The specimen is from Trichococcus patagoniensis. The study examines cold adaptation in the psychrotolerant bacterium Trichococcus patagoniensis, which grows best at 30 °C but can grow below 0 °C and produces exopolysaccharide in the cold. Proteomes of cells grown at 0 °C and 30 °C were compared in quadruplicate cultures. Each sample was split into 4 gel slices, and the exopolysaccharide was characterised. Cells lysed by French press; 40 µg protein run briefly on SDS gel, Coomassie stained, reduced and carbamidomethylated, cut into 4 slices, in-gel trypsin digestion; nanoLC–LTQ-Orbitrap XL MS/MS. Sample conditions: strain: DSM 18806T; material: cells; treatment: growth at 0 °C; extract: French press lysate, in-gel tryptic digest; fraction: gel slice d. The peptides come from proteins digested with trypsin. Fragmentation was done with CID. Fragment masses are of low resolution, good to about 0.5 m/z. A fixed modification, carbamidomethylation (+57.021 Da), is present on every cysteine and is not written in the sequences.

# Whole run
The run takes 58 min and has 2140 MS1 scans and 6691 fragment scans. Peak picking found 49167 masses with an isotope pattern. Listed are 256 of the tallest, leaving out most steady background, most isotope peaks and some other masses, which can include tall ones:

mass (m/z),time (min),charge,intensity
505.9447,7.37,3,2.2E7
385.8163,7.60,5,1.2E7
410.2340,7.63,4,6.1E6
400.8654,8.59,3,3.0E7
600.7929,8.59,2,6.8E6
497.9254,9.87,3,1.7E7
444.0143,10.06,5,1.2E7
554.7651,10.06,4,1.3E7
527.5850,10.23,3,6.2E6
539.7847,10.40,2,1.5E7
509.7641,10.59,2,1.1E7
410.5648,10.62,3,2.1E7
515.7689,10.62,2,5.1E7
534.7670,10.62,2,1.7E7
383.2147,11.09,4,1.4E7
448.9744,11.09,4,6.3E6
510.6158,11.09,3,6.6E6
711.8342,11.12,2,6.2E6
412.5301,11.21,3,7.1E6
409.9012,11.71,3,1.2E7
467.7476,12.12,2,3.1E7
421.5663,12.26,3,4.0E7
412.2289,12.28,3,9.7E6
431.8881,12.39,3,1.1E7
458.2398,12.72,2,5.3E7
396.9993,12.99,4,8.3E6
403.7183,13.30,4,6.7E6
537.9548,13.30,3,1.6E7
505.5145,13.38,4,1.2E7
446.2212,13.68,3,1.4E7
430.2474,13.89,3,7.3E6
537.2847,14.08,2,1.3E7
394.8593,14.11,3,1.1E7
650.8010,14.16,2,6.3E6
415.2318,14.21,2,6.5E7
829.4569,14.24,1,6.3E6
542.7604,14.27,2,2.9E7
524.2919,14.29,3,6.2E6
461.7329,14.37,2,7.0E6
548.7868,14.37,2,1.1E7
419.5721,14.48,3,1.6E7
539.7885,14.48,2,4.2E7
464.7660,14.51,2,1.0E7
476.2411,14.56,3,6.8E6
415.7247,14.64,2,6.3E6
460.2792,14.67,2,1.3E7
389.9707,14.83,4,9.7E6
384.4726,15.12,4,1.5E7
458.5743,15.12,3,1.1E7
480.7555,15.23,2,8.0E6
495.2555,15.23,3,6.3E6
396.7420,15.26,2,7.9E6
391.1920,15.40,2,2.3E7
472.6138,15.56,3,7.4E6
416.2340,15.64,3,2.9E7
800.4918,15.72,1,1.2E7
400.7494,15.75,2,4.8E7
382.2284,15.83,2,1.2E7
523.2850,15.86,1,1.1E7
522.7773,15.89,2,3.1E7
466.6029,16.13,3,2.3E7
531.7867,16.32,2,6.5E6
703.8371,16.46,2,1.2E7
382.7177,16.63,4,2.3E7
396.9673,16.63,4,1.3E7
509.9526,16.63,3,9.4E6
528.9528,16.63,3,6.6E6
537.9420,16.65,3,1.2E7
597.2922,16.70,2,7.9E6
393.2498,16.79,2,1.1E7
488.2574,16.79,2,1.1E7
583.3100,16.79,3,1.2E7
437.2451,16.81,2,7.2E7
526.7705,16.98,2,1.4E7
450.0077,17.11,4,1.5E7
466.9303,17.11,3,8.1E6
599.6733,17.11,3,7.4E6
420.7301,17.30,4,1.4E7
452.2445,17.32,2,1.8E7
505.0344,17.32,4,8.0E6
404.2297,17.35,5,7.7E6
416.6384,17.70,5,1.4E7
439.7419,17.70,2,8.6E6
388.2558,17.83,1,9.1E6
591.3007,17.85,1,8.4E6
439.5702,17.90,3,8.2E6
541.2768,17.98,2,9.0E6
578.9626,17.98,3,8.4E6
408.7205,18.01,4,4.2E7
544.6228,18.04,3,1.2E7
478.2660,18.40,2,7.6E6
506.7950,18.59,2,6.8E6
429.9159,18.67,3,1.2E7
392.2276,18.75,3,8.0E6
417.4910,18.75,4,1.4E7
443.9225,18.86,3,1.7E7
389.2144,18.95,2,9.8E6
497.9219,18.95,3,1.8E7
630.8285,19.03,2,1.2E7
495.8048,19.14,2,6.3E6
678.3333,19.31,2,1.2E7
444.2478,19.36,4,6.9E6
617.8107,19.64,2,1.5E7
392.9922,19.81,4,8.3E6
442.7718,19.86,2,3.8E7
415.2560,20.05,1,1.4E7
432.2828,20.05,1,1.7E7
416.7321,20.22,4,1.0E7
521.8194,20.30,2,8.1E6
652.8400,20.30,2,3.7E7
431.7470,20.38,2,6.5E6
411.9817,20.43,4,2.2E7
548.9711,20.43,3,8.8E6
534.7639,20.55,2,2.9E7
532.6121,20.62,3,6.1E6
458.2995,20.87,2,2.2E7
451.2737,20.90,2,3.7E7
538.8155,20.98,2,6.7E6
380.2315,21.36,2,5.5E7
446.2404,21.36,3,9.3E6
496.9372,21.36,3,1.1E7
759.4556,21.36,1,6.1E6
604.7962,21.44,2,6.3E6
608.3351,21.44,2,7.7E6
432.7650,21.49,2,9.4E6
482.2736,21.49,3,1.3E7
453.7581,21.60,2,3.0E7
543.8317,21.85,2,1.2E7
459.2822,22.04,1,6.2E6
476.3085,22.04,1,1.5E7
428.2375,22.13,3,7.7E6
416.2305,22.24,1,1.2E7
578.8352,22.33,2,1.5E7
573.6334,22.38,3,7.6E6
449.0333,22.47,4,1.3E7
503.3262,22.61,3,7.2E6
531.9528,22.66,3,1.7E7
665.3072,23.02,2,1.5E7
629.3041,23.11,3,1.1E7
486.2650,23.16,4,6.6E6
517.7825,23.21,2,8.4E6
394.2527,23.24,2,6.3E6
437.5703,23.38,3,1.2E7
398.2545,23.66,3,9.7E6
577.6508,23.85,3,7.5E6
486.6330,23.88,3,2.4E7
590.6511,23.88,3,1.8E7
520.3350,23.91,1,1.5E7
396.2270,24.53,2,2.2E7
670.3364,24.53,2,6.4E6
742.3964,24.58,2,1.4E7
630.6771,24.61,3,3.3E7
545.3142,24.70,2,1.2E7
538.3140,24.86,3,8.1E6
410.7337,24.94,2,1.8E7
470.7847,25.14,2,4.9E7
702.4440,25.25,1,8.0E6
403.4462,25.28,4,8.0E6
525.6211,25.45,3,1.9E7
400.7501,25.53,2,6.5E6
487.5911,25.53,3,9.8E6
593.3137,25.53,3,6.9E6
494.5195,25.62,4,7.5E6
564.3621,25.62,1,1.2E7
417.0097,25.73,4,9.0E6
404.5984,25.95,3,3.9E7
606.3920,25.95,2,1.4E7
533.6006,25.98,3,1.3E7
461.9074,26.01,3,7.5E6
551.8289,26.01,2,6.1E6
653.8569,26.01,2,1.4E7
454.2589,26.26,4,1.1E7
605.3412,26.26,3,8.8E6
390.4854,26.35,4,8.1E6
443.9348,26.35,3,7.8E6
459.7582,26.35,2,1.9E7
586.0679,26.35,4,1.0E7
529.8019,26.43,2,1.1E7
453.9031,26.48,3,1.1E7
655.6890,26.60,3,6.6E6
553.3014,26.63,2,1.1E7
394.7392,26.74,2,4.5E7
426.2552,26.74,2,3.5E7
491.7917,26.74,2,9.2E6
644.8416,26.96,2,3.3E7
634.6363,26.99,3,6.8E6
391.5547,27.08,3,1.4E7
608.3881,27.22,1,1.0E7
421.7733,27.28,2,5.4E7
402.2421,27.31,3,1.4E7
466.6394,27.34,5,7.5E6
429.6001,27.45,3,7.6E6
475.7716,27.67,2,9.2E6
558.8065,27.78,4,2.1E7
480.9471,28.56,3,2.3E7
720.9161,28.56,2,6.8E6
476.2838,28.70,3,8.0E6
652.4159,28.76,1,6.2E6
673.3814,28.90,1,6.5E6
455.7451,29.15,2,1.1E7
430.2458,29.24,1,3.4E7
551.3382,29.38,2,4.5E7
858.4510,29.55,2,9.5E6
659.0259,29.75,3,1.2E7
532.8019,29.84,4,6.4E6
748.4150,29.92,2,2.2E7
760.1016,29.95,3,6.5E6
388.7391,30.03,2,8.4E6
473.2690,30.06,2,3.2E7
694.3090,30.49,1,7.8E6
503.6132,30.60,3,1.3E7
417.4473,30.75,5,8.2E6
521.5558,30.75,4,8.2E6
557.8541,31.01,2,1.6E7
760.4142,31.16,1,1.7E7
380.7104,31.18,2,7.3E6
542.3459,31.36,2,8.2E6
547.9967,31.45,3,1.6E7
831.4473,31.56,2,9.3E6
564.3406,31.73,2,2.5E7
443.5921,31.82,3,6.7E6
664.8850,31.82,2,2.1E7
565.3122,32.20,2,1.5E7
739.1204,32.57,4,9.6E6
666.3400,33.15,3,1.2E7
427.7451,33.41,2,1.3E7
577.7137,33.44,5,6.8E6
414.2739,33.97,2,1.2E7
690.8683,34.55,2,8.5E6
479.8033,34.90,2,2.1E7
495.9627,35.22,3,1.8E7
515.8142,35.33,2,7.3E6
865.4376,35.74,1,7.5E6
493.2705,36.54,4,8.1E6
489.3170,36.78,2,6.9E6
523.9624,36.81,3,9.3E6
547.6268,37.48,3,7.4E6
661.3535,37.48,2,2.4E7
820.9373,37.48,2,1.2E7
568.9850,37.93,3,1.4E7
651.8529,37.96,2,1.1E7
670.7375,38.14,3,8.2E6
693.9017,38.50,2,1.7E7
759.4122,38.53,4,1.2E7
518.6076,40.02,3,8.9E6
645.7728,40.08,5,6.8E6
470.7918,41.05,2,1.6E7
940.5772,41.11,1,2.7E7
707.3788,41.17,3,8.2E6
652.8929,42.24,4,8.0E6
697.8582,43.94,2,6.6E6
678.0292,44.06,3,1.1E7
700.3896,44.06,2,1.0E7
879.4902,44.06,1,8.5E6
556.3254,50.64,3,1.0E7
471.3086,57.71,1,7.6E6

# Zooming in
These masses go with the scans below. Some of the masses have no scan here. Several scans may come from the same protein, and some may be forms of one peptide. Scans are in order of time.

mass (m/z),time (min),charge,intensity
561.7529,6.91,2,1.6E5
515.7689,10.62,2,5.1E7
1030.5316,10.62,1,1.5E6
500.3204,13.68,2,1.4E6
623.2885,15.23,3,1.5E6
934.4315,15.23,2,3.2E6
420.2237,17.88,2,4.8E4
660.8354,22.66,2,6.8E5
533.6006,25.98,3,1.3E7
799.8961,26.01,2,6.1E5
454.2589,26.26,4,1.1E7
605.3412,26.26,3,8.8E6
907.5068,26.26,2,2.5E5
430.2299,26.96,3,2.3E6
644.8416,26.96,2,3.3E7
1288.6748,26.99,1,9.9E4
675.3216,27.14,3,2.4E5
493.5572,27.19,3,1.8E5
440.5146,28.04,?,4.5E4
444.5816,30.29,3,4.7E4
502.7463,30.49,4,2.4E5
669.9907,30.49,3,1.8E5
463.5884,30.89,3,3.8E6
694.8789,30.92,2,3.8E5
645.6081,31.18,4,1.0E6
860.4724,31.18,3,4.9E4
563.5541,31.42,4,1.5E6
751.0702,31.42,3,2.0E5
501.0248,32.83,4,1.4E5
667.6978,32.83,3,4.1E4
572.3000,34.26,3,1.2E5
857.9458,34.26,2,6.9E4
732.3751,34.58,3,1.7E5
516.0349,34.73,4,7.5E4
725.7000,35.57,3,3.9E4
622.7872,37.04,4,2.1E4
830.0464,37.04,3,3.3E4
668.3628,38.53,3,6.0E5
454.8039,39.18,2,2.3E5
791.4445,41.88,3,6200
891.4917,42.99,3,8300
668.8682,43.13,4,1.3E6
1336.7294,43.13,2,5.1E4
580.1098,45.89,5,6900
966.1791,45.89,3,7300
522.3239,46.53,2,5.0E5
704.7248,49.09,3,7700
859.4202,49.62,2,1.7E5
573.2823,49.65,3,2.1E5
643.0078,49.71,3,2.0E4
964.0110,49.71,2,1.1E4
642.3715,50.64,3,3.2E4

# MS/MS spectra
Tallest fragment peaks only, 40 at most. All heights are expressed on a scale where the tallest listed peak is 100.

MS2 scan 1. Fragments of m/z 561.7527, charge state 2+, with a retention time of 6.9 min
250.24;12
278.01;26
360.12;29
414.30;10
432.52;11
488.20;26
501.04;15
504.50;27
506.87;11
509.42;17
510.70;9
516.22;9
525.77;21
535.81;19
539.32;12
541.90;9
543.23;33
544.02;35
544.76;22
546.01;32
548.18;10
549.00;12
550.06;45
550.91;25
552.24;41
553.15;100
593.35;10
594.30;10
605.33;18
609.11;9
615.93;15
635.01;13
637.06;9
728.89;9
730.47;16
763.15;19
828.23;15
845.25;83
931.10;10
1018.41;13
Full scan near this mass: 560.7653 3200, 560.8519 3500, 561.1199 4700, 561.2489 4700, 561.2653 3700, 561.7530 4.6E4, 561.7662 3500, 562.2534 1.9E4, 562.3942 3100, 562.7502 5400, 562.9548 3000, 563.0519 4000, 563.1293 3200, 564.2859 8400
Top hit: NYDNQQGQR
Match confidence: almost certain, 99%
Peaks accounted for:
y7: 845.25
y3: 360.12
y4: 488.20
b2: 278.01
b6: 763.15
y7-NH3: 828.23
b5: 635.01

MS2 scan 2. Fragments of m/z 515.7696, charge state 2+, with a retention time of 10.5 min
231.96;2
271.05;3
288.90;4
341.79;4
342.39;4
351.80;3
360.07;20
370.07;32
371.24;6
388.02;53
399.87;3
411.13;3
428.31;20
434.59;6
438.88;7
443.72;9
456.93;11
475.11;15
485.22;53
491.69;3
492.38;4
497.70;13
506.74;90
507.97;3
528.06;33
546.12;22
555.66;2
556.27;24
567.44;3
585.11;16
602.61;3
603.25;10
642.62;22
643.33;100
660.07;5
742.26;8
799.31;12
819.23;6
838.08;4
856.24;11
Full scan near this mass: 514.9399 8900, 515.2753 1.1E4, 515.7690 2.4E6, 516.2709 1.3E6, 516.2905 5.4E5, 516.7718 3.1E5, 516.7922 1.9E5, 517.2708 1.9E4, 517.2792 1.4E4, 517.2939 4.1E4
Top hit: SGSGVSAGGPVR
Match confidence: almost certain, 99%
Peaks accounted for:
y7: 643.33
prec-H2O++: 506.74
y5: 485.22
b5: 388.02
b7-H2O: 528.06
b5-H2O: 370.07
y6: 556.27
b7: 546.12
y4: 428.31
a5: 360.07
b8-H2O: 585.11
b6: 475.11
y9: 799.31
b11: 856.24
b6-H2O: 456.93
b8: 603.25
y10++: 443.72
y8: 742.26
b9: 660.07
b4: 288.90
y4-NH3: 411.13
b4-H2O: 271.05
b3: 231.96

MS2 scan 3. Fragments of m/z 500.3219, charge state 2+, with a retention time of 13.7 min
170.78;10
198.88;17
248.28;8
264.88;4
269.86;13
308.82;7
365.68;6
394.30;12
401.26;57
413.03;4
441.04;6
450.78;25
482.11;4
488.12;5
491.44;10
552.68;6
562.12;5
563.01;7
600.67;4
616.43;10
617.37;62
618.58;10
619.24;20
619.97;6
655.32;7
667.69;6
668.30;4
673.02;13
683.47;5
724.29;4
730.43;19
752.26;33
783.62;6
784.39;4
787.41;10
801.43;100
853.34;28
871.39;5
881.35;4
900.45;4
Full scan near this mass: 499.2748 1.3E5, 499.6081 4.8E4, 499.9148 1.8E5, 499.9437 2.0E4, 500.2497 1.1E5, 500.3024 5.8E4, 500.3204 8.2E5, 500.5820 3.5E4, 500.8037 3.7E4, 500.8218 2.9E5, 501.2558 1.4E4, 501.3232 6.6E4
Top hit: VVAINRVTK
Match confidence: almost certain, 99%
Peaks accounted for:
y7: 801.43
y5: 617.37
y7++: 401.26
b7: 752.26
b8: 853.34
y8++: 450.78
y6: 730.43
b2: 198.88
b3: 269.86
prec-H2O++: 491.44
y2: 248.28
y6++: 365.68
y8: 900.45
a7: 724.29

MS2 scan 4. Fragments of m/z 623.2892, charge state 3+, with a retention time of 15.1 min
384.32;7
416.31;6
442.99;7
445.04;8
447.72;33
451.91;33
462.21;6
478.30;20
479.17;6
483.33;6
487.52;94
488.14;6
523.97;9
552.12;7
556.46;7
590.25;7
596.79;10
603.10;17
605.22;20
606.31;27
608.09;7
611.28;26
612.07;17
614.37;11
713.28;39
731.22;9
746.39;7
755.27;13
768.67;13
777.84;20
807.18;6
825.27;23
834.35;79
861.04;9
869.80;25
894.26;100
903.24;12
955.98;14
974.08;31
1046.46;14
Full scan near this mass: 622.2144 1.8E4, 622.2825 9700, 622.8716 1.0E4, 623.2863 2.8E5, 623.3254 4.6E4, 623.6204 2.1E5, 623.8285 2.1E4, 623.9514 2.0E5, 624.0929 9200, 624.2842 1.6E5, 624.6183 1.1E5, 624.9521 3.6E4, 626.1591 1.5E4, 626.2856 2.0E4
Top hit: ETGAGSSNQAAPSANFGSSK
Match confidence: highly likely, 90%
Peaks accounted for:
y9: 894.26
b11++: 487.52
y9++: 447.72
b10++: 451.91
b11: 974.08
b14-H2O++: 606.31
y19++: 869.80
y16++: 755.27
b10: 903.24
y19-H2O++ or b19++: 861.04
b10-H2O++: 442.99
b7: 590.25
y10++: 483.33

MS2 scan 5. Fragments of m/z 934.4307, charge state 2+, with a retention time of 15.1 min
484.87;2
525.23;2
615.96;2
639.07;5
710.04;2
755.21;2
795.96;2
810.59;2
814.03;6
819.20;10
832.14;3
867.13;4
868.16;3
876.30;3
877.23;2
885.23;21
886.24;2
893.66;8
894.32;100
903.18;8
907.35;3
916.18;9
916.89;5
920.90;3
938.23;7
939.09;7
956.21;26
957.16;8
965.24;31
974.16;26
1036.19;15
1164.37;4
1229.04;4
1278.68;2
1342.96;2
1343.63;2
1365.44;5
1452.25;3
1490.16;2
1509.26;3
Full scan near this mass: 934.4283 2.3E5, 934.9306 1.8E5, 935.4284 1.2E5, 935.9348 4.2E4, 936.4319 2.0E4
Same neutral mass as scan 4, in a different charge state and at about the same time. Shared peaks include scan 4's b10, b11 and y9.
Top hit: ETGAGSSNQAAPSANFGSSK
Match confidence: almost certain, 99%
Peaks accounted for:
y9: 894.32
y10: 965.24
b11: 974.16
b11-H2O: 956.21
b10-H2O: 885.23
y11: 1036.19
y18++: 819.20
b10: 903.18
b9-H2O: 814.03
y6: 639.07
y14: 1365.44
y12: 1164.37
y9-H2O: 876.30
b9: 832.14
y7: 710.04
b6-H2O: 484.87

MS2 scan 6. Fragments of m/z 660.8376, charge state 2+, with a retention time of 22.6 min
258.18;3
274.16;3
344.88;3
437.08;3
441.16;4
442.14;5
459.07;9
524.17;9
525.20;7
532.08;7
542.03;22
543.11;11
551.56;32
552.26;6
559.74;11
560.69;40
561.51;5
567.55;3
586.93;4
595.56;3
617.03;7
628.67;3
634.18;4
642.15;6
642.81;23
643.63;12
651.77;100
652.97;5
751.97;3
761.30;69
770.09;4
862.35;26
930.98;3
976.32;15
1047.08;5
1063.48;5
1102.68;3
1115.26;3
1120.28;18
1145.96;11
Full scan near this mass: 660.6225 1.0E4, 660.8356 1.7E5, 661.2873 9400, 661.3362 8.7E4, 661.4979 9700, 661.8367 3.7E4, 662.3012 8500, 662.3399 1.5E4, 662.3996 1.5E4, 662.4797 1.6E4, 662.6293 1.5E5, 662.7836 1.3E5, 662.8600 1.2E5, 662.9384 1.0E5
Top hit: SLGSNTPINM[+31.9898]VR
Match confidence: highly likely, 90%
Peaks accounted for:
prec-H2O++: 651.77
y6: 761.30
y10++: 560.69
y4 or y10-H2O++: 551.56
y7: 862.35
b6-H2O: 542.03
y10: 1120.28
y8: 976.32
b5: 459.07
y9: 1063.48
b5-NH3: 442.14
b5-H2O: 441.16
y2: 274.16
y3: 437.08
b3: 258.18

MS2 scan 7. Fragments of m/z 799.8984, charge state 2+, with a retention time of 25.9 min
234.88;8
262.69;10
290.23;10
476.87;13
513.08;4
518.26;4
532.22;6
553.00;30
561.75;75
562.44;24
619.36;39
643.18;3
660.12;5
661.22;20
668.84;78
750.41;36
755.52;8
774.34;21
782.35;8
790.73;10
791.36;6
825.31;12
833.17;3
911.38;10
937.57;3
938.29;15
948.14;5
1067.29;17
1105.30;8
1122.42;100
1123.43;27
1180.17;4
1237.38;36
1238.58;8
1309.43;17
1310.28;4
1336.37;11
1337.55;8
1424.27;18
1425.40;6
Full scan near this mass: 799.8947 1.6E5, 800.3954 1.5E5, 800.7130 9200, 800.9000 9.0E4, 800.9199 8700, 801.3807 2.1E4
Top hit: VYVDPNHIELEDR
Match confidence: almost certain, 99%
Peaks accounted for:
y9: 1122.42
y11++: 668.84
y9++: 561.75
y10++: 619.36
y10: 1237.38
y12++: 750.41
y9 M+1: 1123.43
y6: 774.34
y5: 661.22
b12: 1424.27
b11: 1309.43
b9: 1067.29
b8: 938.29
b4: 476.87
b7: 825.31
y11: 1336.37
y7: 911.38
y2: 290.23
b2: 262.69
prec-H2O++: 790.73
y9-NH3: 1105.30
a2: 234.88
y10 M+1: 1238.58
y11 M+1: 1337.55
y4: 532.22
b12 M+1: 1425.40
b11 M+1: 1310.28
y8++: 513.08
y5-H2O: 643.18

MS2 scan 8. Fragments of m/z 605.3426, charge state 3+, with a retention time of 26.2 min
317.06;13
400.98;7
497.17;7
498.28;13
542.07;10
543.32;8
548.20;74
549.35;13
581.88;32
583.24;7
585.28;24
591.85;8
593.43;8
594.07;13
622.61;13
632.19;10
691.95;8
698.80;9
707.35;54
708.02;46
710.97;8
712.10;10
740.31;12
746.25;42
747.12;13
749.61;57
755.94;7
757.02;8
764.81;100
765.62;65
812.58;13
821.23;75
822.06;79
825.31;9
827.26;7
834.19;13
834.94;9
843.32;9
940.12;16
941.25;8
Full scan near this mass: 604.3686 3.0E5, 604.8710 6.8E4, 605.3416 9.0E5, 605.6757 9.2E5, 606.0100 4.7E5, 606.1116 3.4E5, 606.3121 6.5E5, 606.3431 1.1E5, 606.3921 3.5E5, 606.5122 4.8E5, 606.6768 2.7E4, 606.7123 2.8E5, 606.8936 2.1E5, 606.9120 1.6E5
Top hit: ATIDGLKQLKNAEDVAK
Match confidence: almost certain, 99%
Peaks accounted for:
y14++: 764.81
y15++: 821.23
y15+++: 548.20
b14++: 749.61
y13++: 707.35
y7: 746.25
y16+++: 581.88
y15-H2O++: 812.58
y11++: 622.61
b16++: 834.19
y7 M+1: 747.12
y3: 317.06
b14-H2O++: 740.31
y6: 632.19
b16-H2O++: 825.31
b13++: 691.95
b11++: 591.85
b8: 827.26
y14-H2O++: 755.94
b4: 400.98

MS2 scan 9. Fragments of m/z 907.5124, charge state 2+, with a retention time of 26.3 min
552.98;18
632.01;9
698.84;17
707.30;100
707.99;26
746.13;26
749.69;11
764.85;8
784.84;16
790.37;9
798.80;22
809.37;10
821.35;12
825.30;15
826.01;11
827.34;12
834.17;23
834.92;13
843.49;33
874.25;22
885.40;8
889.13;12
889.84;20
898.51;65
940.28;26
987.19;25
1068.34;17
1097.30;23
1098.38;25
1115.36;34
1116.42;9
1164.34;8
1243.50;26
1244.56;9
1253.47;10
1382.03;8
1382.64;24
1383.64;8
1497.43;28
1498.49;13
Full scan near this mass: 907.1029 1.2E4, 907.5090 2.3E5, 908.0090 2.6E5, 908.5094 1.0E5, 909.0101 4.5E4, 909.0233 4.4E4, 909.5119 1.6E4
The same neutral mass as scan 8, at another charge and at about the same time. Shared peaks include scan 8's b8, y6, y7, y13++, y14++ and y15++.
Top hit: ATIDGLKQLKNAEDVAK
Match confidence: almost certain, 99%
Peaks accounted for:
y13++: 707.30
prec-H2O++: 898.51
y10: 1115.36
b14: 1497.43
y11: 1243.50
y7: 746.13
b9: 940.28
y10-NH3: 1098.38
y9: 987.19
b13: 1382.64
y10-H2O: 1097.30
y8: 874.25
b15++: 798.80
b6-H2O: 552.98
b10: 1068.34
b14 M+1: 1498.49
b8: 827.34
y15++: 821.35
b8-H2O: 809.37
b12: 1253.47
y6: 632.01
y11 M+1: 1244.56
y10 M+1: 1116.42
b11-H2O: 1164.34
b13 M+1: 1383.64
y14++: 764.85

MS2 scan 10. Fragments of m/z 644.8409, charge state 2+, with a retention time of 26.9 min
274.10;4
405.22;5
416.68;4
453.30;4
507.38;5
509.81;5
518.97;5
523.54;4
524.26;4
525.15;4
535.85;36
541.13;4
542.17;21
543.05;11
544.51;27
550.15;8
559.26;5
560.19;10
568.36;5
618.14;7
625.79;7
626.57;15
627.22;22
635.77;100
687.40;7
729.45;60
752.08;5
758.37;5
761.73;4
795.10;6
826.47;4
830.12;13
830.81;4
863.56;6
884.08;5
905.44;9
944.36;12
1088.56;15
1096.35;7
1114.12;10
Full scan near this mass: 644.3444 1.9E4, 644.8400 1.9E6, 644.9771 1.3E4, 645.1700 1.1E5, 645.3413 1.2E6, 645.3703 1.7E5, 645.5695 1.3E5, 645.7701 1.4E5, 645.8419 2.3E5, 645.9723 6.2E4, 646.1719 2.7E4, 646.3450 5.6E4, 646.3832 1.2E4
Relative to scan 6, the neutral mass is about 31.99 Da lighter. Shared peaks include scan 6's y2. Moved by the same mass: scan 6's y3 to 405.22, y6 to 729.45, y7 to 830.12, y8 to 944.36, y10 to 1088.56.
Top hit: SLGSNTPINMVR
Match confidence: almost certain, 99%
Peaks accounted for:
prec-H2O++: 635.77
y6: 729.45
y10-H2O++: 535.85
y10++: 544.51
b6-H2O: 542.17
y10: 1088.56
y7: 830.12
y8: 944.36
b6: 560.19
b11-H2O: 1096.35
y3: 405.22
y2: 274.10

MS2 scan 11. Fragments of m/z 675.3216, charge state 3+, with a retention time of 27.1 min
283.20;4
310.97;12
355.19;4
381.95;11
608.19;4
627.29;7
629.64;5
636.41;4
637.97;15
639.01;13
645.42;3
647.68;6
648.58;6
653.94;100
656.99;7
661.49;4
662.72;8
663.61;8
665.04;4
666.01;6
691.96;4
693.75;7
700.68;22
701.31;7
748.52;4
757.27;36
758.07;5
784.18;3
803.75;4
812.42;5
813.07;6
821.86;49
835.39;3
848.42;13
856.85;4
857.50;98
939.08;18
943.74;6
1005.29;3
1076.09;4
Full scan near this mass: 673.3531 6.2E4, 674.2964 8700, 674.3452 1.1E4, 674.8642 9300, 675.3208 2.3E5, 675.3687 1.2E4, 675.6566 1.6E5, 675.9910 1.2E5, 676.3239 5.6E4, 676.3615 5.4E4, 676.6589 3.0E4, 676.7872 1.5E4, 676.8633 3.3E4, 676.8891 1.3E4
Top hit: M[+15.9949]YAEIFSGVEKDPADHAK
Match confidence: almost certain, 99%
Peaks accounted for:
y16++: 857.50
y15++: 821.86
y14++: 757.27
y13++: 700.68
y17++ or b17++: 939.08
y6: 637.97
y16-H2O++: 848.42
b2: 310.97
b3: 381.95
b12++: 693.75
y3: 355.19
b11++: 636.41
b15++: 835.39

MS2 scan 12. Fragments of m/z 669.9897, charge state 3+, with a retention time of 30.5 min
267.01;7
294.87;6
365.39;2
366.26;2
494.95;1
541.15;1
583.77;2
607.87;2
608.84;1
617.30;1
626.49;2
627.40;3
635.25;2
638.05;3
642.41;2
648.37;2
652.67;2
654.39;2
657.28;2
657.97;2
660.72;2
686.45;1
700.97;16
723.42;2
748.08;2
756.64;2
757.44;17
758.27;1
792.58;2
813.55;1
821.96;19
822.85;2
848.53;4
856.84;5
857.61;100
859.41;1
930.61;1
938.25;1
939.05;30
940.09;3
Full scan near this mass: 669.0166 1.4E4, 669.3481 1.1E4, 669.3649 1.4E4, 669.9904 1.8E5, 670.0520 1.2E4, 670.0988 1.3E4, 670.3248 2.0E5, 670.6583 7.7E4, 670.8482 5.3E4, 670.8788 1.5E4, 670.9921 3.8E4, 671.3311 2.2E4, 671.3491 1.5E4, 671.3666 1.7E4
Compared with scan 11, this peptide measures about 16.00 Da lighter. Shared peaks include that scan's y6, y13++, y14++, y15++ and y16++. Moved by the same mass: scan 11's b2 to 294.87.
Top hit: MYAEIFSGVEKDPADHAK
Match confidence: almost certain, 99%
Peaks accounted for:
y16++: 857.61
y17++: 939.05
y15++: 821.96
y14++: 757.44
y13++: 700.97
a2: 267.01
b2: 294.87
y12++: 627.40
y6: 638.05
y14-H2O++: 748.08

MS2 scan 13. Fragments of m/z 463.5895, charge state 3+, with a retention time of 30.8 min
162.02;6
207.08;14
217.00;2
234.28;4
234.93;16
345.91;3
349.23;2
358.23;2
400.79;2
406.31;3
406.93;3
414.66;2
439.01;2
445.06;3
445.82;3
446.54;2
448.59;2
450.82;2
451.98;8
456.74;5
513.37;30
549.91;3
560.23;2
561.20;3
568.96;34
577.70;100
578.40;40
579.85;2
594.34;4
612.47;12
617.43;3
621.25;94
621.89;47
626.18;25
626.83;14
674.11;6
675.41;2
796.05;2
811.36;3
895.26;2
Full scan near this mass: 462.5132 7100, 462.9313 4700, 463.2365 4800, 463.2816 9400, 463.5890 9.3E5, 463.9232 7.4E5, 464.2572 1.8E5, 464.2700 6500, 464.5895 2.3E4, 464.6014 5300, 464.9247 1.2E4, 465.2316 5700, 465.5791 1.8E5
Top hit: FSELTHLDVISK
Match confidence: almost certain, 99%
Peaks accounted for:
y10++: 577.70
y11++: 621.25
b11++: 621.89
y9++: 513.37
b2: 234.93
a2: 207.08
y6: 674.11
y8++: 456.74
y5: 561.20
y7: 811.36
b6++: 358.23

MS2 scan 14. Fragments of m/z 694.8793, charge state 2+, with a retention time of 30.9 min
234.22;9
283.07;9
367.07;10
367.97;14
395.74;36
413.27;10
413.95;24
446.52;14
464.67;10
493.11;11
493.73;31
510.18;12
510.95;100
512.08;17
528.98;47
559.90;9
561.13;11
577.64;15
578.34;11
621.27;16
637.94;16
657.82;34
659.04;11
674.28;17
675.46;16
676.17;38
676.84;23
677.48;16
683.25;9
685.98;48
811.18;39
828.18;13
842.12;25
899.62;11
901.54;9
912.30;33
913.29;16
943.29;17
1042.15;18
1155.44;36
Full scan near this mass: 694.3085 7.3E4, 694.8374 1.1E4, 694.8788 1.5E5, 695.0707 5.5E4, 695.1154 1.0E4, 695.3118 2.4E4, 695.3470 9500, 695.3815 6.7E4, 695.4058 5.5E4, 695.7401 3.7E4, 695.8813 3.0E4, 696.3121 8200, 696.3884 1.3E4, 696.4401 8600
The same neutral mass as scan 13, at another charge and at about the same time. The peaks in common include scan 13's y5, y6, y7, y10++ and y11++.
Top hit: FSELTHLDVISK
Match confidence: almost certain, 99%
Peaks accounted for:
prec-H2O++: 685.98
y7: 811.18
b10: 1155.44
y8: 912.30
b9: 1042.15
b8: 943.29
y6: 674.28
y8 M+1: 913.29
y11++: 621.27
y10++: 577.64
b7: 828.18
b5 or b10++: 578.34
y5: 561.13
y2: 234.22

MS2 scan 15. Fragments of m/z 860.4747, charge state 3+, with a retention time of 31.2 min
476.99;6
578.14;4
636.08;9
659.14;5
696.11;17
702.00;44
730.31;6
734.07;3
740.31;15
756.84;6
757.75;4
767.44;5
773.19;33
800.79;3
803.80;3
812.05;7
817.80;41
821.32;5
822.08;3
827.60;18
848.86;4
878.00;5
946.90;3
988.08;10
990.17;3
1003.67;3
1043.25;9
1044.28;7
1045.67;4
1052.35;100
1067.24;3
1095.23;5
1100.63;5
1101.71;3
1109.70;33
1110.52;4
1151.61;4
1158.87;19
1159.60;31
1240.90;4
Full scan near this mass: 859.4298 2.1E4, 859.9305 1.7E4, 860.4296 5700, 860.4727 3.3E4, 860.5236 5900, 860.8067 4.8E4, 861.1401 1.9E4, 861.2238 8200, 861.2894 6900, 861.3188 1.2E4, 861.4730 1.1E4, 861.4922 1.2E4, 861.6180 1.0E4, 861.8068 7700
Relative to scan 7, the neutral mass is about 980.62 Da heavier. Moved by the same mass, divided by the ion's charge: that scan's y8++ to 1003.67 (y17++ here), y9++ to 1052.35 (y18++ here), y10++ to 1109.70 (y19++ here), y11++ to 1159.60 (y20++ here), y12++ to 1240.90 (y21++ here).
Top hit: VYVDPNHIELEDRVVAINRVTK
Match confidence: almost certain, 99%
Peaks accounted for:
y18++: 1052.35
y18+++: 702.00
y20+++: 773.19
y19++: 1109.70
y20++: 1159.60
y21+++: 827.60
y18-H2O+++ or y18-NH3+++: 696.11
y19+++: 740.31
y18-H2O++: 1043.25
y11++: 636.08
y6: 730.31
y15++: 878.00
y21++: 1240.90
y17++: 1003.67

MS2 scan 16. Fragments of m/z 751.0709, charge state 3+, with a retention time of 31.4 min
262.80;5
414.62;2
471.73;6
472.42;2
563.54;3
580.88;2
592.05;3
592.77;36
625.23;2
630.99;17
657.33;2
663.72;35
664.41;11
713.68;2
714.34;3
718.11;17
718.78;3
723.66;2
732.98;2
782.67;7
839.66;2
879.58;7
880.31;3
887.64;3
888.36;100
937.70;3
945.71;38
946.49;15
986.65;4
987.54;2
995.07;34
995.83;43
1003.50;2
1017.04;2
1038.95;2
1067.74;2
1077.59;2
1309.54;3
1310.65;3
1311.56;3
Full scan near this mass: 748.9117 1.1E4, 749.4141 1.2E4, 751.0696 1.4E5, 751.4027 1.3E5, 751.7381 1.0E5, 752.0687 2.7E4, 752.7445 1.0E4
Against scan 15, the neutral mass is about 328.21 Da lighter. Shifted by that mass, divided by the ion's charge: that scan's y11++ to 471.73 (y8++ here), y15++ to 714.34 (y12++ here), y17++ to 839.66 (y14++ here), y18++ to 888.36 (y15++ here), y19++ to 945.71 (y16++ here).
Top hit: VYVDPNHIELEDRVVAINR
Match confidence: almost certain, 99%
Peaks accounted for:
y15++: 888.36
y16++: 945.71
y10++: 592.77
y17+++: 663.72
y17++: 995.07
y18+++: 718.11
y16+++: 630.99
y8++: 471.73
y12++: 714.34
b11: 1309.54
y14++: 839.66
y11++: 657.33

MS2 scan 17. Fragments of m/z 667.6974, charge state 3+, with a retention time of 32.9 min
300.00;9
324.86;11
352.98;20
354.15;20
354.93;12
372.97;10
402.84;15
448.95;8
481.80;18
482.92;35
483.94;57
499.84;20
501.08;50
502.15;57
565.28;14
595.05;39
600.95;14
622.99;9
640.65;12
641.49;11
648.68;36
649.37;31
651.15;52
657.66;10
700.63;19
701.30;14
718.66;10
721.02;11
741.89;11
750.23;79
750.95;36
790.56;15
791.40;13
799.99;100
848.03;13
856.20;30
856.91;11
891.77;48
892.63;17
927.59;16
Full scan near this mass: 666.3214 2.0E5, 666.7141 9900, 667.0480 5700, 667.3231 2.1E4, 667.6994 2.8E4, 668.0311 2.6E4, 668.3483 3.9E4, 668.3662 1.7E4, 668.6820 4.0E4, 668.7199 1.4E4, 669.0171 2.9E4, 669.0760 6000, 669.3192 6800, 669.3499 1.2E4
Top hit: FAALVVVGDRNGHVGFGTGK
Match confidence: almost certain, 99%
Peaks accounted for:
y16++: 799.99
y15++: 750.23
b5: 502.15
y13++: 651.15
y18++: 891.77
y18+++: 595.05
y17++: 856.20
y14++: 700.63
y19++ or b19++: 927.59
b4: 402.84
b6: 600.95
y11++: 565.28
b14++: 718.66
y12++: 622.99

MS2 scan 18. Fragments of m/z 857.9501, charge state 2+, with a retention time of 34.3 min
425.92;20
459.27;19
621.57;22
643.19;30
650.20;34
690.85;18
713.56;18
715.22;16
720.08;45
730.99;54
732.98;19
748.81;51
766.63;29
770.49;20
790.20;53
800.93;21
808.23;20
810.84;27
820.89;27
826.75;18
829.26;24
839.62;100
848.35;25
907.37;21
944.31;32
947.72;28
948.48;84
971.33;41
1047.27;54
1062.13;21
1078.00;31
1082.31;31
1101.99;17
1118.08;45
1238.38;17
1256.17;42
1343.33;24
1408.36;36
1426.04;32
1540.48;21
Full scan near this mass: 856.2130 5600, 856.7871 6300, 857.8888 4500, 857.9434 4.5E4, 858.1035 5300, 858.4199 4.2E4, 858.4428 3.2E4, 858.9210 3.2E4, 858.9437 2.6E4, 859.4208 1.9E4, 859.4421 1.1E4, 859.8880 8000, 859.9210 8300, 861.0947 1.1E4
Top hit: YTSSGTAVGTFALAVNR
Match confidence: highly likely, 90%
Peaks accounted for:
y9: 948.48
y10: 1047.27
y7: 790.20
b13: 1256.17
b7-H2O: 650.20
y6: 643.19
b16: 1540.48
b10-H2O: 907.37
y4: 459.27
b13-H2O: 1238.38

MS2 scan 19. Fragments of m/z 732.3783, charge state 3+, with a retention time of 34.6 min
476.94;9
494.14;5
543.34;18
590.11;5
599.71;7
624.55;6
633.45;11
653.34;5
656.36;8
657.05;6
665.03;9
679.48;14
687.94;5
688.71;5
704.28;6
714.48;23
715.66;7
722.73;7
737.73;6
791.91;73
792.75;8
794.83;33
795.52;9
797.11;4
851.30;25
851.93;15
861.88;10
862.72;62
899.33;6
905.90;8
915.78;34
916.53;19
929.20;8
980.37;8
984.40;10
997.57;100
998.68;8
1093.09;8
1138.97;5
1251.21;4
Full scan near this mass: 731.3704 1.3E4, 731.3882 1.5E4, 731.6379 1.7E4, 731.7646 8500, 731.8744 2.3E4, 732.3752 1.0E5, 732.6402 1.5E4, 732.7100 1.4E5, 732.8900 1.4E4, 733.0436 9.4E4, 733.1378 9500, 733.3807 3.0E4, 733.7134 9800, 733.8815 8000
Top hit: SNYEINYIIRPNIEEEAK
Match confidence: almost certain, 99%
Peaks accounted for:
y16++ or b8: 997.57
y15++: 915.78
y13++: 794.83
y14++ or b14-H2O++: 851.30
y9++: 543.34
y8: 929.20
y11++: 656.36
y10++: 599.71
b6-NH3: 704.28
b4: 494.14

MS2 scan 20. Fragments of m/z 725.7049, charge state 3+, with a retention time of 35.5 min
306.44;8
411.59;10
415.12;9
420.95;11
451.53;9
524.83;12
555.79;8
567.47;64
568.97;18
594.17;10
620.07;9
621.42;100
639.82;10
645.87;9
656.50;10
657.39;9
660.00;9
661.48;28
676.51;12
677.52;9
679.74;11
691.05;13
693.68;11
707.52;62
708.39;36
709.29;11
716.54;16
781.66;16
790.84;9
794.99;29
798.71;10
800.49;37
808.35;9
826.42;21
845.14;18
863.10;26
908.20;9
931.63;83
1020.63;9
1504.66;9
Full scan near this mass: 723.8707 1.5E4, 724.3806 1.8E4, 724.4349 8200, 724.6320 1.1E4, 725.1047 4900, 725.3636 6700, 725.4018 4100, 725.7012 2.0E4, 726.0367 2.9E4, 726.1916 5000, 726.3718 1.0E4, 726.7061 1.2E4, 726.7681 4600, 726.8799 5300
Top hit: EAIPIADDTDVFSEVSKNPK
Match confidence: highly likely, 90%
Peaks accounted for:
y17+++: 621.42
y17++: 931.63
y10++ or a6: 567.47
y15++: 826.42
y14++: 790.84

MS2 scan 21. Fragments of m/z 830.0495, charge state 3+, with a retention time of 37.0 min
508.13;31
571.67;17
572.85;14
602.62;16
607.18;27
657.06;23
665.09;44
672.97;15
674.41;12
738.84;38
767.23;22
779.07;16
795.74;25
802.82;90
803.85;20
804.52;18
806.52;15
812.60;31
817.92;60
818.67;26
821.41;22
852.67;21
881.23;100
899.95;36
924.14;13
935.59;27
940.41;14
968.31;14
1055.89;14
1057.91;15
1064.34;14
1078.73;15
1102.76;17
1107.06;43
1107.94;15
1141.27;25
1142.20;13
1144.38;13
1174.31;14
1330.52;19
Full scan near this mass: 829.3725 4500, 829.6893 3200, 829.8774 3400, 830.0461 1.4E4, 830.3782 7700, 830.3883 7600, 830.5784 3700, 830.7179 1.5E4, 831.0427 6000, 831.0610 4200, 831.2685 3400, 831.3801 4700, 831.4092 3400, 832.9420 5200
Top hit: QFTNQAGEREADFINCVM[+15.9949]WR
Match confidence: almost certain, 99%
Peaks accounted for:
y6: 881.23
b12-H2O++: 665.09
y18++: 1107.06
y14++: 899.95
y3: 508.13
y15++: 935.59
y4: 607.18
b14-NH3++ or b14-H2O++: 795.74
y5: 767.23
b14++: 804.52
b18++: 1064.34
b10-NH3: 1144.38
b12++: 674.41

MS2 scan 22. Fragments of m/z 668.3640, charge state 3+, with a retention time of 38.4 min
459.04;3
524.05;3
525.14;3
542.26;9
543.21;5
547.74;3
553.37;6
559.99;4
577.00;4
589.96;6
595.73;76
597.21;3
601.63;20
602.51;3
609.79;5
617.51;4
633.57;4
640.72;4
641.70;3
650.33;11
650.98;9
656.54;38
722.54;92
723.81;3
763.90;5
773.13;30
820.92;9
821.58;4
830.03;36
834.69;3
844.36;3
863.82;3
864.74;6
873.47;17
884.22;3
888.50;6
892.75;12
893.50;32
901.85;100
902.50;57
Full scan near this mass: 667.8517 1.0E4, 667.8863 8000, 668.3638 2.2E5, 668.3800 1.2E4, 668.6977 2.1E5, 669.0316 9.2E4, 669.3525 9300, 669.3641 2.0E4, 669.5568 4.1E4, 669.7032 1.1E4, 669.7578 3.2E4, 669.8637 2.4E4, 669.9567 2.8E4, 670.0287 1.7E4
Top hit: SLGSNTPINM[+15.9949]VRATIDGLK
Match confidence: highly likely, 90%
Peaks accounted for:
y17++: 901.85
y13++: 722.54
y15++: 830.03
y14++: 773.13
y17+++: 601.63
y8 or y16++: 873.47
b6-H2O: 542.26
y15-H2O++: 820.92
y11++: 617.51

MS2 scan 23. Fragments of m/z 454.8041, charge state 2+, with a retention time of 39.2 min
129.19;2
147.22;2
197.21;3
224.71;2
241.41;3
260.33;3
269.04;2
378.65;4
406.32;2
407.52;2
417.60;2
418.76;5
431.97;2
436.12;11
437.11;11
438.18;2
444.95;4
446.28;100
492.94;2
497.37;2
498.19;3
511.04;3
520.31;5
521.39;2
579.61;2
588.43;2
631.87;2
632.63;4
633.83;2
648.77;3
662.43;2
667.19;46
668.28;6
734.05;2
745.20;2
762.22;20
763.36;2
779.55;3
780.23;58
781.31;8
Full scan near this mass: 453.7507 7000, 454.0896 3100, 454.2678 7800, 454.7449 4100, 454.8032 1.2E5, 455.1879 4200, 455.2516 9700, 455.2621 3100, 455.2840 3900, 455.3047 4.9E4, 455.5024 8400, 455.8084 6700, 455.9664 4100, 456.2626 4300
Top hit: KIFFLLK
Match confidence: almost certain, 99%
Peaks accounted for:
y6: 780.23
y5: 667.19
b6: 762.22
y6 M+1: 781.31
y5 M+1: 668.28
y4: 520.31
y4 M+1: 521.39

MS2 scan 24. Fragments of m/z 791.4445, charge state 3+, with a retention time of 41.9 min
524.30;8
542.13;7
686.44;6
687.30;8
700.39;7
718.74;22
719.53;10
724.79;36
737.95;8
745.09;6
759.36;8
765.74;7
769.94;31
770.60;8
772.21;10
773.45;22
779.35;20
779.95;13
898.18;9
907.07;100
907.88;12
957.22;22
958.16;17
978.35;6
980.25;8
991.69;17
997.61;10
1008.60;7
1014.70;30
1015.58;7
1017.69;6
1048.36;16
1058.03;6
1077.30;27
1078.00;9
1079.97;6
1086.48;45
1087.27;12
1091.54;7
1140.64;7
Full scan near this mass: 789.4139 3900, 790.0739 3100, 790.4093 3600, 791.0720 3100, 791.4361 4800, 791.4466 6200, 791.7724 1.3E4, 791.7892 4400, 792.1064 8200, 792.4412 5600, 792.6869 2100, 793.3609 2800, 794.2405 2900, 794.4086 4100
Against scan 22, this peptide measures about 369.24 Da heavier. Shifted by that mass, divided by the ion's charge: that scan's y13++ to 907.07 (y16++ here), y15++ to 1014.70 (y18++ here), y17+++ to 724.79 (y20+++ here).
Top hit: SLGSNTPINM[+15.9949]VRATIDGLKQLK
Match confidence: highly likely, 90%
Peaks accounted for:
y16++: 907.07
y10: 1086.48
y20+++: 724.79
y18++: 1014.70
y17++: 957.22
b6-H2O: 542.13
y19++: 1058.03
y13++: 745.09
y6: 686.44

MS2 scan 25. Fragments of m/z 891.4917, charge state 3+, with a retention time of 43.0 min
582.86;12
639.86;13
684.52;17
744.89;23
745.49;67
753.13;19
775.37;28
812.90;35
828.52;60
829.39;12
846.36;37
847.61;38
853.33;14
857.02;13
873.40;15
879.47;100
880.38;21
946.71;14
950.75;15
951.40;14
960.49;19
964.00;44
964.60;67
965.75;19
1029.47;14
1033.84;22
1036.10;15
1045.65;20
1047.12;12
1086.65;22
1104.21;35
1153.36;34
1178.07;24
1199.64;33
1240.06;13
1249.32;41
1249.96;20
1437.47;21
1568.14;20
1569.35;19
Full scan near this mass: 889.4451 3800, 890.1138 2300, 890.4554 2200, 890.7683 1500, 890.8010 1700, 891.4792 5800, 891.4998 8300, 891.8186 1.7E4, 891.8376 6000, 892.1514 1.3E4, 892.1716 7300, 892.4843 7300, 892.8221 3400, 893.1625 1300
Top hit: AVVELAGIADITSKSLGSNTPINM[+15.9949]VR
Match confidence: highly likely, 90%
Peaks accounted for:
b20++: 964.60
y6: 745.49
b25++: 1249.32
y7: 846.36
y10: 1104.21
b12: 1153.36
y20++: 1045.65
y18++ or y8: 960.49
y9-H2O: 1029.47
y18-H2O++: 951.40
b18++: 857.02
y9: 1047.12

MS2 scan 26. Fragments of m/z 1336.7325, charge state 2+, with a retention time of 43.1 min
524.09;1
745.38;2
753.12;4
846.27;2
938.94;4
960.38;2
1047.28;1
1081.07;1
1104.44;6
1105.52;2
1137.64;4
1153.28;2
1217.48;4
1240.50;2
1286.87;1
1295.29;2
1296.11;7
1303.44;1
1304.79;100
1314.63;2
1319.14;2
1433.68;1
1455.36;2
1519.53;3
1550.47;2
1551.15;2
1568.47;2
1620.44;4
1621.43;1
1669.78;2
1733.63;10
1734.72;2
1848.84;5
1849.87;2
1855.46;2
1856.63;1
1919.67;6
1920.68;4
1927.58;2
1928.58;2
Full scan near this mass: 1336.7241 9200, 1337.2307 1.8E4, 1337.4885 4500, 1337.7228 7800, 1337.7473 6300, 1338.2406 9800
Same neutral mass as scan 25, in a different charge state and at about the same time. Shared peaks include scan 25's b12, y9 and y10.
Top hit: AVVELAGIADITSKSLGSNTPINM[+15.9949]VR
Match confidence: almost certain, 99%
Peaks accounted for:
y12: 1304.79
y16: 1733.63
y10: 1104.44
y18: 1919.67
y17: 1848.84
y18 M+1: 1920.68
y15: 1620.44
y11: 1217.48
y22++: 1137.64
b8: 753.12
y14: 1519.53
b20 M+1: 1928.58
b12: 1153.28
y10 M+1: 1105.52
b15: 1455.36
b20: 1927.58
y17 M+1: 1849.87
y16 M+1: 1734.72
y15 M+1: 1621.43
y9: 1047.28

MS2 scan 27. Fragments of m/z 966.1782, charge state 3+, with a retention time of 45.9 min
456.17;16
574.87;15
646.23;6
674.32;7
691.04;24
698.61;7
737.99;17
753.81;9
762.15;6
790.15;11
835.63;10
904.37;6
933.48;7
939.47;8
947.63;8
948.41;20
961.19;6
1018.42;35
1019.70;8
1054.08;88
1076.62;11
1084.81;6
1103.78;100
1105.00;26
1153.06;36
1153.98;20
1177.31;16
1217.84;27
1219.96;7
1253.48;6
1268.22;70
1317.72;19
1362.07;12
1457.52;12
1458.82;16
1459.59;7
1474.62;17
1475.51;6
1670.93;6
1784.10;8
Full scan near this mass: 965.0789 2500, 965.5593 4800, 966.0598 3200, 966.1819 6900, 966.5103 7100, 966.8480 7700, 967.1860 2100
Top hit: VYVTEVVADNFTLLESKTTTEQRPR
Match confidence: highly likely, 90%
Peaks accounted for:
y19++: 1103.78
y18++: 1054.08
y22++: 1268.22
y20++: 1153.06
y17++: 1018.42
y21++: 1217.84
a9: 948.41
y23++: 1317.72
b24++: 1362.07
b6-NH3: 674.32
y24+++: 933.48
y15++: 904.37
y16++: 961.19

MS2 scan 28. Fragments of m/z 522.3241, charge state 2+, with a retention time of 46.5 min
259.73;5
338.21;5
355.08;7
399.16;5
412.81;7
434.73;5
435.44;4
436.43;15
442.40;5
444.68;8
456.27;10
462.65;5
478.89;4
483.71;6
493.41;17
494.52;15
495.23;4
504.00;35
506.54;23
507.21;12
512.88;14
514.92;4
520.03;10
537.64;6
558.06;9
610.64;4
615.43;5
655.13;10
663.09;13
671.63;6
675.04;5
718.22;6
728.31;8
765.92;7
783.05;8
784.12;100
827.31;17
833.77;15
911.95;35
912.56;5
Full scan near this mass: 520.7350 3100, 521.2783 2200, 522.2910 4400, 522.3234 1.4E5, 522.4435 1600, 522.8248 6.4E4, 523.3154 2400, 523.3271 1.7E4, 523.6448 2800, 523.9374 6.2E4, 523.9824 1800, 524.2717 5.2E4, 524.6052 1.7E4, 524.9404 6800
Top hit: SEVLELIKL
Match confidence: almost certain, 99%
Peaks accounted for:
b7: 784.12
y7: 827.31
prec-H2O++: 512.88
b5: 558.06
y6: 728.31
y3-H2O: 355.08

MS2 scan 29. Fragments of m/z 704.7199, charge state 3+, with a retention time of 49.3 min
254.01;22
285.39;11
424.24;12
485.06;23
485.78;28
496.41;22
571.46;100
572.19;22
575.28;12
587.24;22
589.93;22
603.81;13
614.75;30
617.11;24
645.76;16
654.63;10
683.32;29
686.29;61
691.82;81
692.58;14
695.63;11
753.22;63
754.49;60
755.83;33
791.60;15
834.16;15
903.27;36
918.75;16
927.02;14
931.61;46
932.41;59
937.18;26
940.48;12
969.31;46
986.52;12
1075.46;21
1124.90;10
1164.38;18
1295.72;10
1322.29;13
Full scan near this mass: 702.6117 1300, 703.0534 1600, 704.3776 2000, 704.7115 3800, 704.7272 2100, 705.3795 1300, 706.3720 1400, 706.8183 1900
Top hit: LM[+15.9949]EEDGLQPIPGVIPFIAR picked at isotope +1
Match confidence: about even, 40%
Lower-ranked matches: none of these, about even, 60%
Peaks accounted for:
b10++: 571.46
b8: 932.41
b18++: 969.31
y9++: 485.78
y4++: 254.01
y12++: 654.63

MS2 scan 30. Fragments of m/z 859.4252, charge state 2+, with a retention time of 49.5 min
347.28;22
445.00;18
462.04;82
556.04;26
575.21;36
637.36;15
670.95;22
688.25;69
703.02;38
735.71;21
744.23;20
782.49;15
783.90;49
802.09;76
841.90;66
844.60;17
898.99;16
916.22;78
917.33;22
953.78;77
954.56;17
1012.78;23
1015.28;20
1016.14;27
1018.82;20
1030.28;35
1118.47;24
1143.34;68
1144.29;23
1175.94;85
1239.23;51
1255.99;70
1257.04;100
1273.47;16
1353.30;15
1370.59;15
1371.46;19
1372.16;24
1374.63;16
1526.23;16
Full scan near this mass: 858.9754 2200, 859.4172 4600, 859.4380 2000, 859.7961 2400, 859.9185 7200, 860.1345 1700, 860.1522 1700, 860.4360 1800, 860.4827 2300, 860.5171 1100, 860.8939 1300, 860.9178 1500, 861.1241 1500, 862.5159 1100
Top hit: DDITEEVNNLLDTAR
Match confidence: almost certain, 99%
Peaks accounted for:
y4: 462.04
y8 or b8: 916.22
y7 or b7: 802.09
y6: 688.25
b10: 1143.34
b6: 703.02
y5: 575.21
b9: 1030.28
b5-H2O: 556.04
y3: 347.28
y9: 1015.28
y13++: 744.23
b12: 1371.46
b4: 445.00
y11: 1273.47
y12: 1374.63
b12-H2O: 1353.30
y11++: 637.36

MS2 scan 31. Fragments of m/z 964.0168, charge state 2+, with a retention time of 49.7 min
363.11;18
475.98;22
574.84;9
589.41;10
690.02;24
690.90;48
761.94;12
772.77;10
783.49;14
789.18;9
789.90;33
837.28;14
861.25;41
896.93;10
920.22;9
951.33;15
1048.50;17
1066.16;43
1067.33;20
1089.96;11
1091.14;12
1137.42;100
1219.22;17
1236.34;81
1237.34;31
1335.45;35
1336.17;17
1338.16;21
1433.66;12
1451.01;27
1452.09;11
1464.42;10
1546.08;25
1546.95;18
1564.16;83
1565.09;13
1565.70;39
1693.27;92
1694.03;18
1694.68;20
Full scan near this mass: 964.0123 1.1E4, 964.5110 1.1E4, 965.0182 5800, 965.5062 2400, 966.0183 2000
Top hit: VYVTEVVADNFTLLESK
Match confidence: almost certain, 99%
Peaks accounted for:
y10: 1137.42
y11: 1236.34
b6: 690.90
y9: 1066.16
b8: 861.25
y14: 1565.70
y12: 1335.45
y6: 690.02
y4: 475.98
y9 M+1: 1067.33
y3: 363.11
b11-H2O or y11-NH3: 1219.22
y8: 951.33
y7: 837.28
y14++: 783.49
b13-H2O: 1433.66
y13: 1464.42

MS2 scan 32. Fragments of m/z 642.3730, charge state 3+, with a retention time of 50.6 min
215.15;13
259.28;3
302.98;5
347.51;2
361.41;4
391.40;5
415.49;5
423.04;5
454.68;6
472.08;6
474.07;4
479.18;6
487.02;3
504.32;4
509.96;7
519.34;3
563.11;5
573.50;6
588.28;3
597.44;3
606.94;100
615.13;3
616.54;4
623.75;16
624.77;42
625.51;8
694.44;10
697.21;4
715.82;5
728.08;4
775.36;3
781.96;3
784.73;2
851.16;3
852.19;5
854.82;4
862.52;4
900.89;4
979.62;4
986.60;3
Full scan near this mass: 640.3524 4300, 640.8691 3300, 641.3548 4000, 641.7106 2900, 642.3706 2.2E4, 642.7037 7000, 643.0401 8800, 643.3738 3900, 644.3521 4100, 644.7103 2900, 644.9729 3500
Top hit: none found

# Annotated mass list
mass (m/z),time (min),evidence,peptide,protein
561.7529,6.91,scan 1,NYDNQQGQR,Single-stranded DNA-binding protein (A0A2T5IIM9)
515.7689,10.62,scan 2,SGSGVSAGGPVR,rpsE
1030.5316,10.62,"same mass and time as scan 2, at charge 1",SGSGVSAGGPVR,rpsE
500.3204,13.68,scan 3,VVAINRVTK,rpsE
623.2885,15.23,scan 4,ETGAGSSNQAAPSANFGSSK,Single-stranded DNA-binding protein (A0A2T5IIM9)
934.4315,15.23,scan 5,ETGAGSSNQAAPSANFGSSK,Single-stranded DNA-binding protein (A0A2T5IIM9)
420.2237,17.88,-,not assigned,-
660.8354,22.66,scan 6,SLGSNTPINM[+31.9898]VR,rpsE
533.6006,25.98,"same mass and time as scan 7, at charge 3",VYVDPNHIELEDR,rpsE
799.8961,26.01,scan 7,VYVDPNHIELEDR,rpsE
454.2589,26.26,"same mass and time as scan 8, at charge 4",ATIDGLKQLKNAEDVAK,rpsE
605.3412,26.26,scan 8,ATIDGLKQLKNAEDVAK,rpsE
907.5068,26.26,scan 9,ATIDGLKQLKNAEDVAK,rpsE
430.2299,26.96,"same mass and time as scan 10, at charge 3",SLGSNTPINMVR,rpsE
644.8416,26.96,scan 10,SLGSNTPINMVR,rpsE
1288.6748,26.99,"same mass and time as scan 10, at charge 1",SLGSNTPINMVR,rpsE
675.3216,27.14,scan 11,M[+15.9949]YAEIFSGVEKDPADHAK,folE
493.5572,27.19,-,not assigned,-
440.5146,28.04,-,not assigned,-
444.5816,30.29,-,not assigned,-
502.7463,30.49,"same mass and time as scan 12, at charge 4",MYAEIFSGVEKDPADHAK,folE
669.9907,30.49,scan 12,MYAEIFSGVEKDPADHAK,folE
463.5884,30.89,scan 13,FSELTHLDVISK,pyrH
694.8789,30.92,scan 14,FSELTHLDVISK,pyrH
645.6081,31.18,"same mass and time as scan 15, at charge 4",VYVDPNHIELEDRVVAINRVTK,rpsE
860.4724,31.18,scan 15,VYVDPNHIELEDRVVAINRVTK,rpsE
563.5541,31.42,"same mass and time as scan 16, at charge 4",VYVDPNHIELEDRVVAINR,rpsE
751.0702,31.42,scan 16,VYVDPNHIELEDRVVAINR,rpsE
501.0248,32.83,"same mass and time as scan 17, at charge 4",FAALVVVGDRNGHVGFGTGK,rpsE
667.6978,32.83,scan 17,FAALVVVGDRNGHVGFGTGK,rpsE
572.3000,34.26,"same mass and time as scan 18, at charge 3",YTSSGTAVGTFALAVNR,Single-stranded DNA-binding protein (A0A2T5IIM9)
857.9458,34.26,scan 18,YTSSGTAVGTFALAVNR,Single-stranded DNA-binding protein (A0A2T5IIM9)
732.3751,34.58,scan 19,SNYEINYIIRPNIEEEAK,rpsF
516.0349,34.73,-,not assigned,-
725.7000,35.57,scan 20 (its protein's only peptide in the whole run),EAIPIADDTDVFSEVSKNPK,tdk (rests on one peptide)
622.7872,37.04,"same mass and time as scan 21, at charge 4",QFTNQAGEREADFINCVM[+15.9949]WR,Single-stranded DNA-binding protein (A0A2T5IIM9)
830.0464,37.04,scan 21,QFTNQAGEREADFINCVM[+15.9949]WR,Single-stranded DNA-binding protein (A0A2T5IIM9)
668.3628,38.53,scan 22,SLGSNTPINM[+15.9949]VRATIDGLK,rpsE
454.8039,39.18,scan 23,KIFFLLK,Damage-control phosphatase ARMT1-like metal-binding domain-containing protein (A0A2T5IKY0)
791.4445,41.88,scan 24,SLGSNTPINM[+15.9949]VRATIDGLKQLK,rpsE
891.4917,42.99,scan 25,AVVELAGIADITSKSLGSNTPINM[+15.9949]VR,rpsE
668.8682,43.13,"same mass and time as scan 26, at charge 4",AVVELAGIADITSKSLGSNTPINM[+15.9949]VR,rpsE
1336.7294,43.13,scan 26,AVVELAGIADITSKSLGSNTPINM[+15.9949]VR,rpsE
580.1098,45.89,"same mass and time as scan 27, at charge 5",VYVTEVVADNFTLLESKTTTEQRPR,Single-stranded DNA-binding protein (A0A2T5IIM9)
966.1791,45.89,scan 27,VYVTEVVADNFTLLESKTTTEQRPR,Single-stranded DNA-binding protein (A0A2T5IIM9)
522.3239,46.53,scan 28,SEVLELIKL,folE
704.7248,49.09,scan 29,LM[+15.9949]EEDGLQPIPGVIPFIAR picked at isotope +1 (only a guess),"HAD superfamily hydrolase (TIGR01509 family)/HAD superfamily hydrolase (TIGR01549 family) (A0A2T5I8A0), if the peptide is right"
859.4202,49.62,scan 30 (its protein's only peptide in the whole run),DDITEEVNNLLDTAR,Gas vesicle protein (A0A2T5IKJ0) (rests on one peptide)
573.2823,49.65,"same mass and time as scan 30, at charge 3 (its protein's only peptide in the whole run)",DDITEEVNNLLDTAR,Gas vesicle protein (A0A2T5IKJ0) (rests on one peptide)
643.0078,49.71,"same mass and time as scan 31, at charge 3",VYVTEVVADNFTLLESK,Single-stranded DNA-binding protein (A0A2T5IIM9)
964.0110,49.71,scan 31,VYVTEVVADNFTLLESK,Single-stranded DNA-binding protein (A0A2T5IIM9)
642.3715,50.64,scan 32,not assigned,-

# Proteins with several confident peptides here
- Scans 1, 4, 5, 18, 21, 27 and 31: 6 peptides of Single-stranded DNA-binding protein (C8U37_11359, A0A2T5IIM9). These scans cover residues 19-55 and 81-134 of its 183 residues.
- Scans 2, 3, 6, 7, 8, 9, 10, 15, 16, 17, 22, 24, 25 and 26: 11 peptides of Small ribosomal subunit protein uS5 (rpsE, A0A2T5IP79). These scans cover residues 2-23, 33-52 and 101-155 of its 166 residues.
- Scans 11, 12 and 28: 2 peptides of GTP cyclohydrolase 1 (folE, A0A2T5IQW0). These scans cover residues 36-53 and 177-185 of its 185 residues.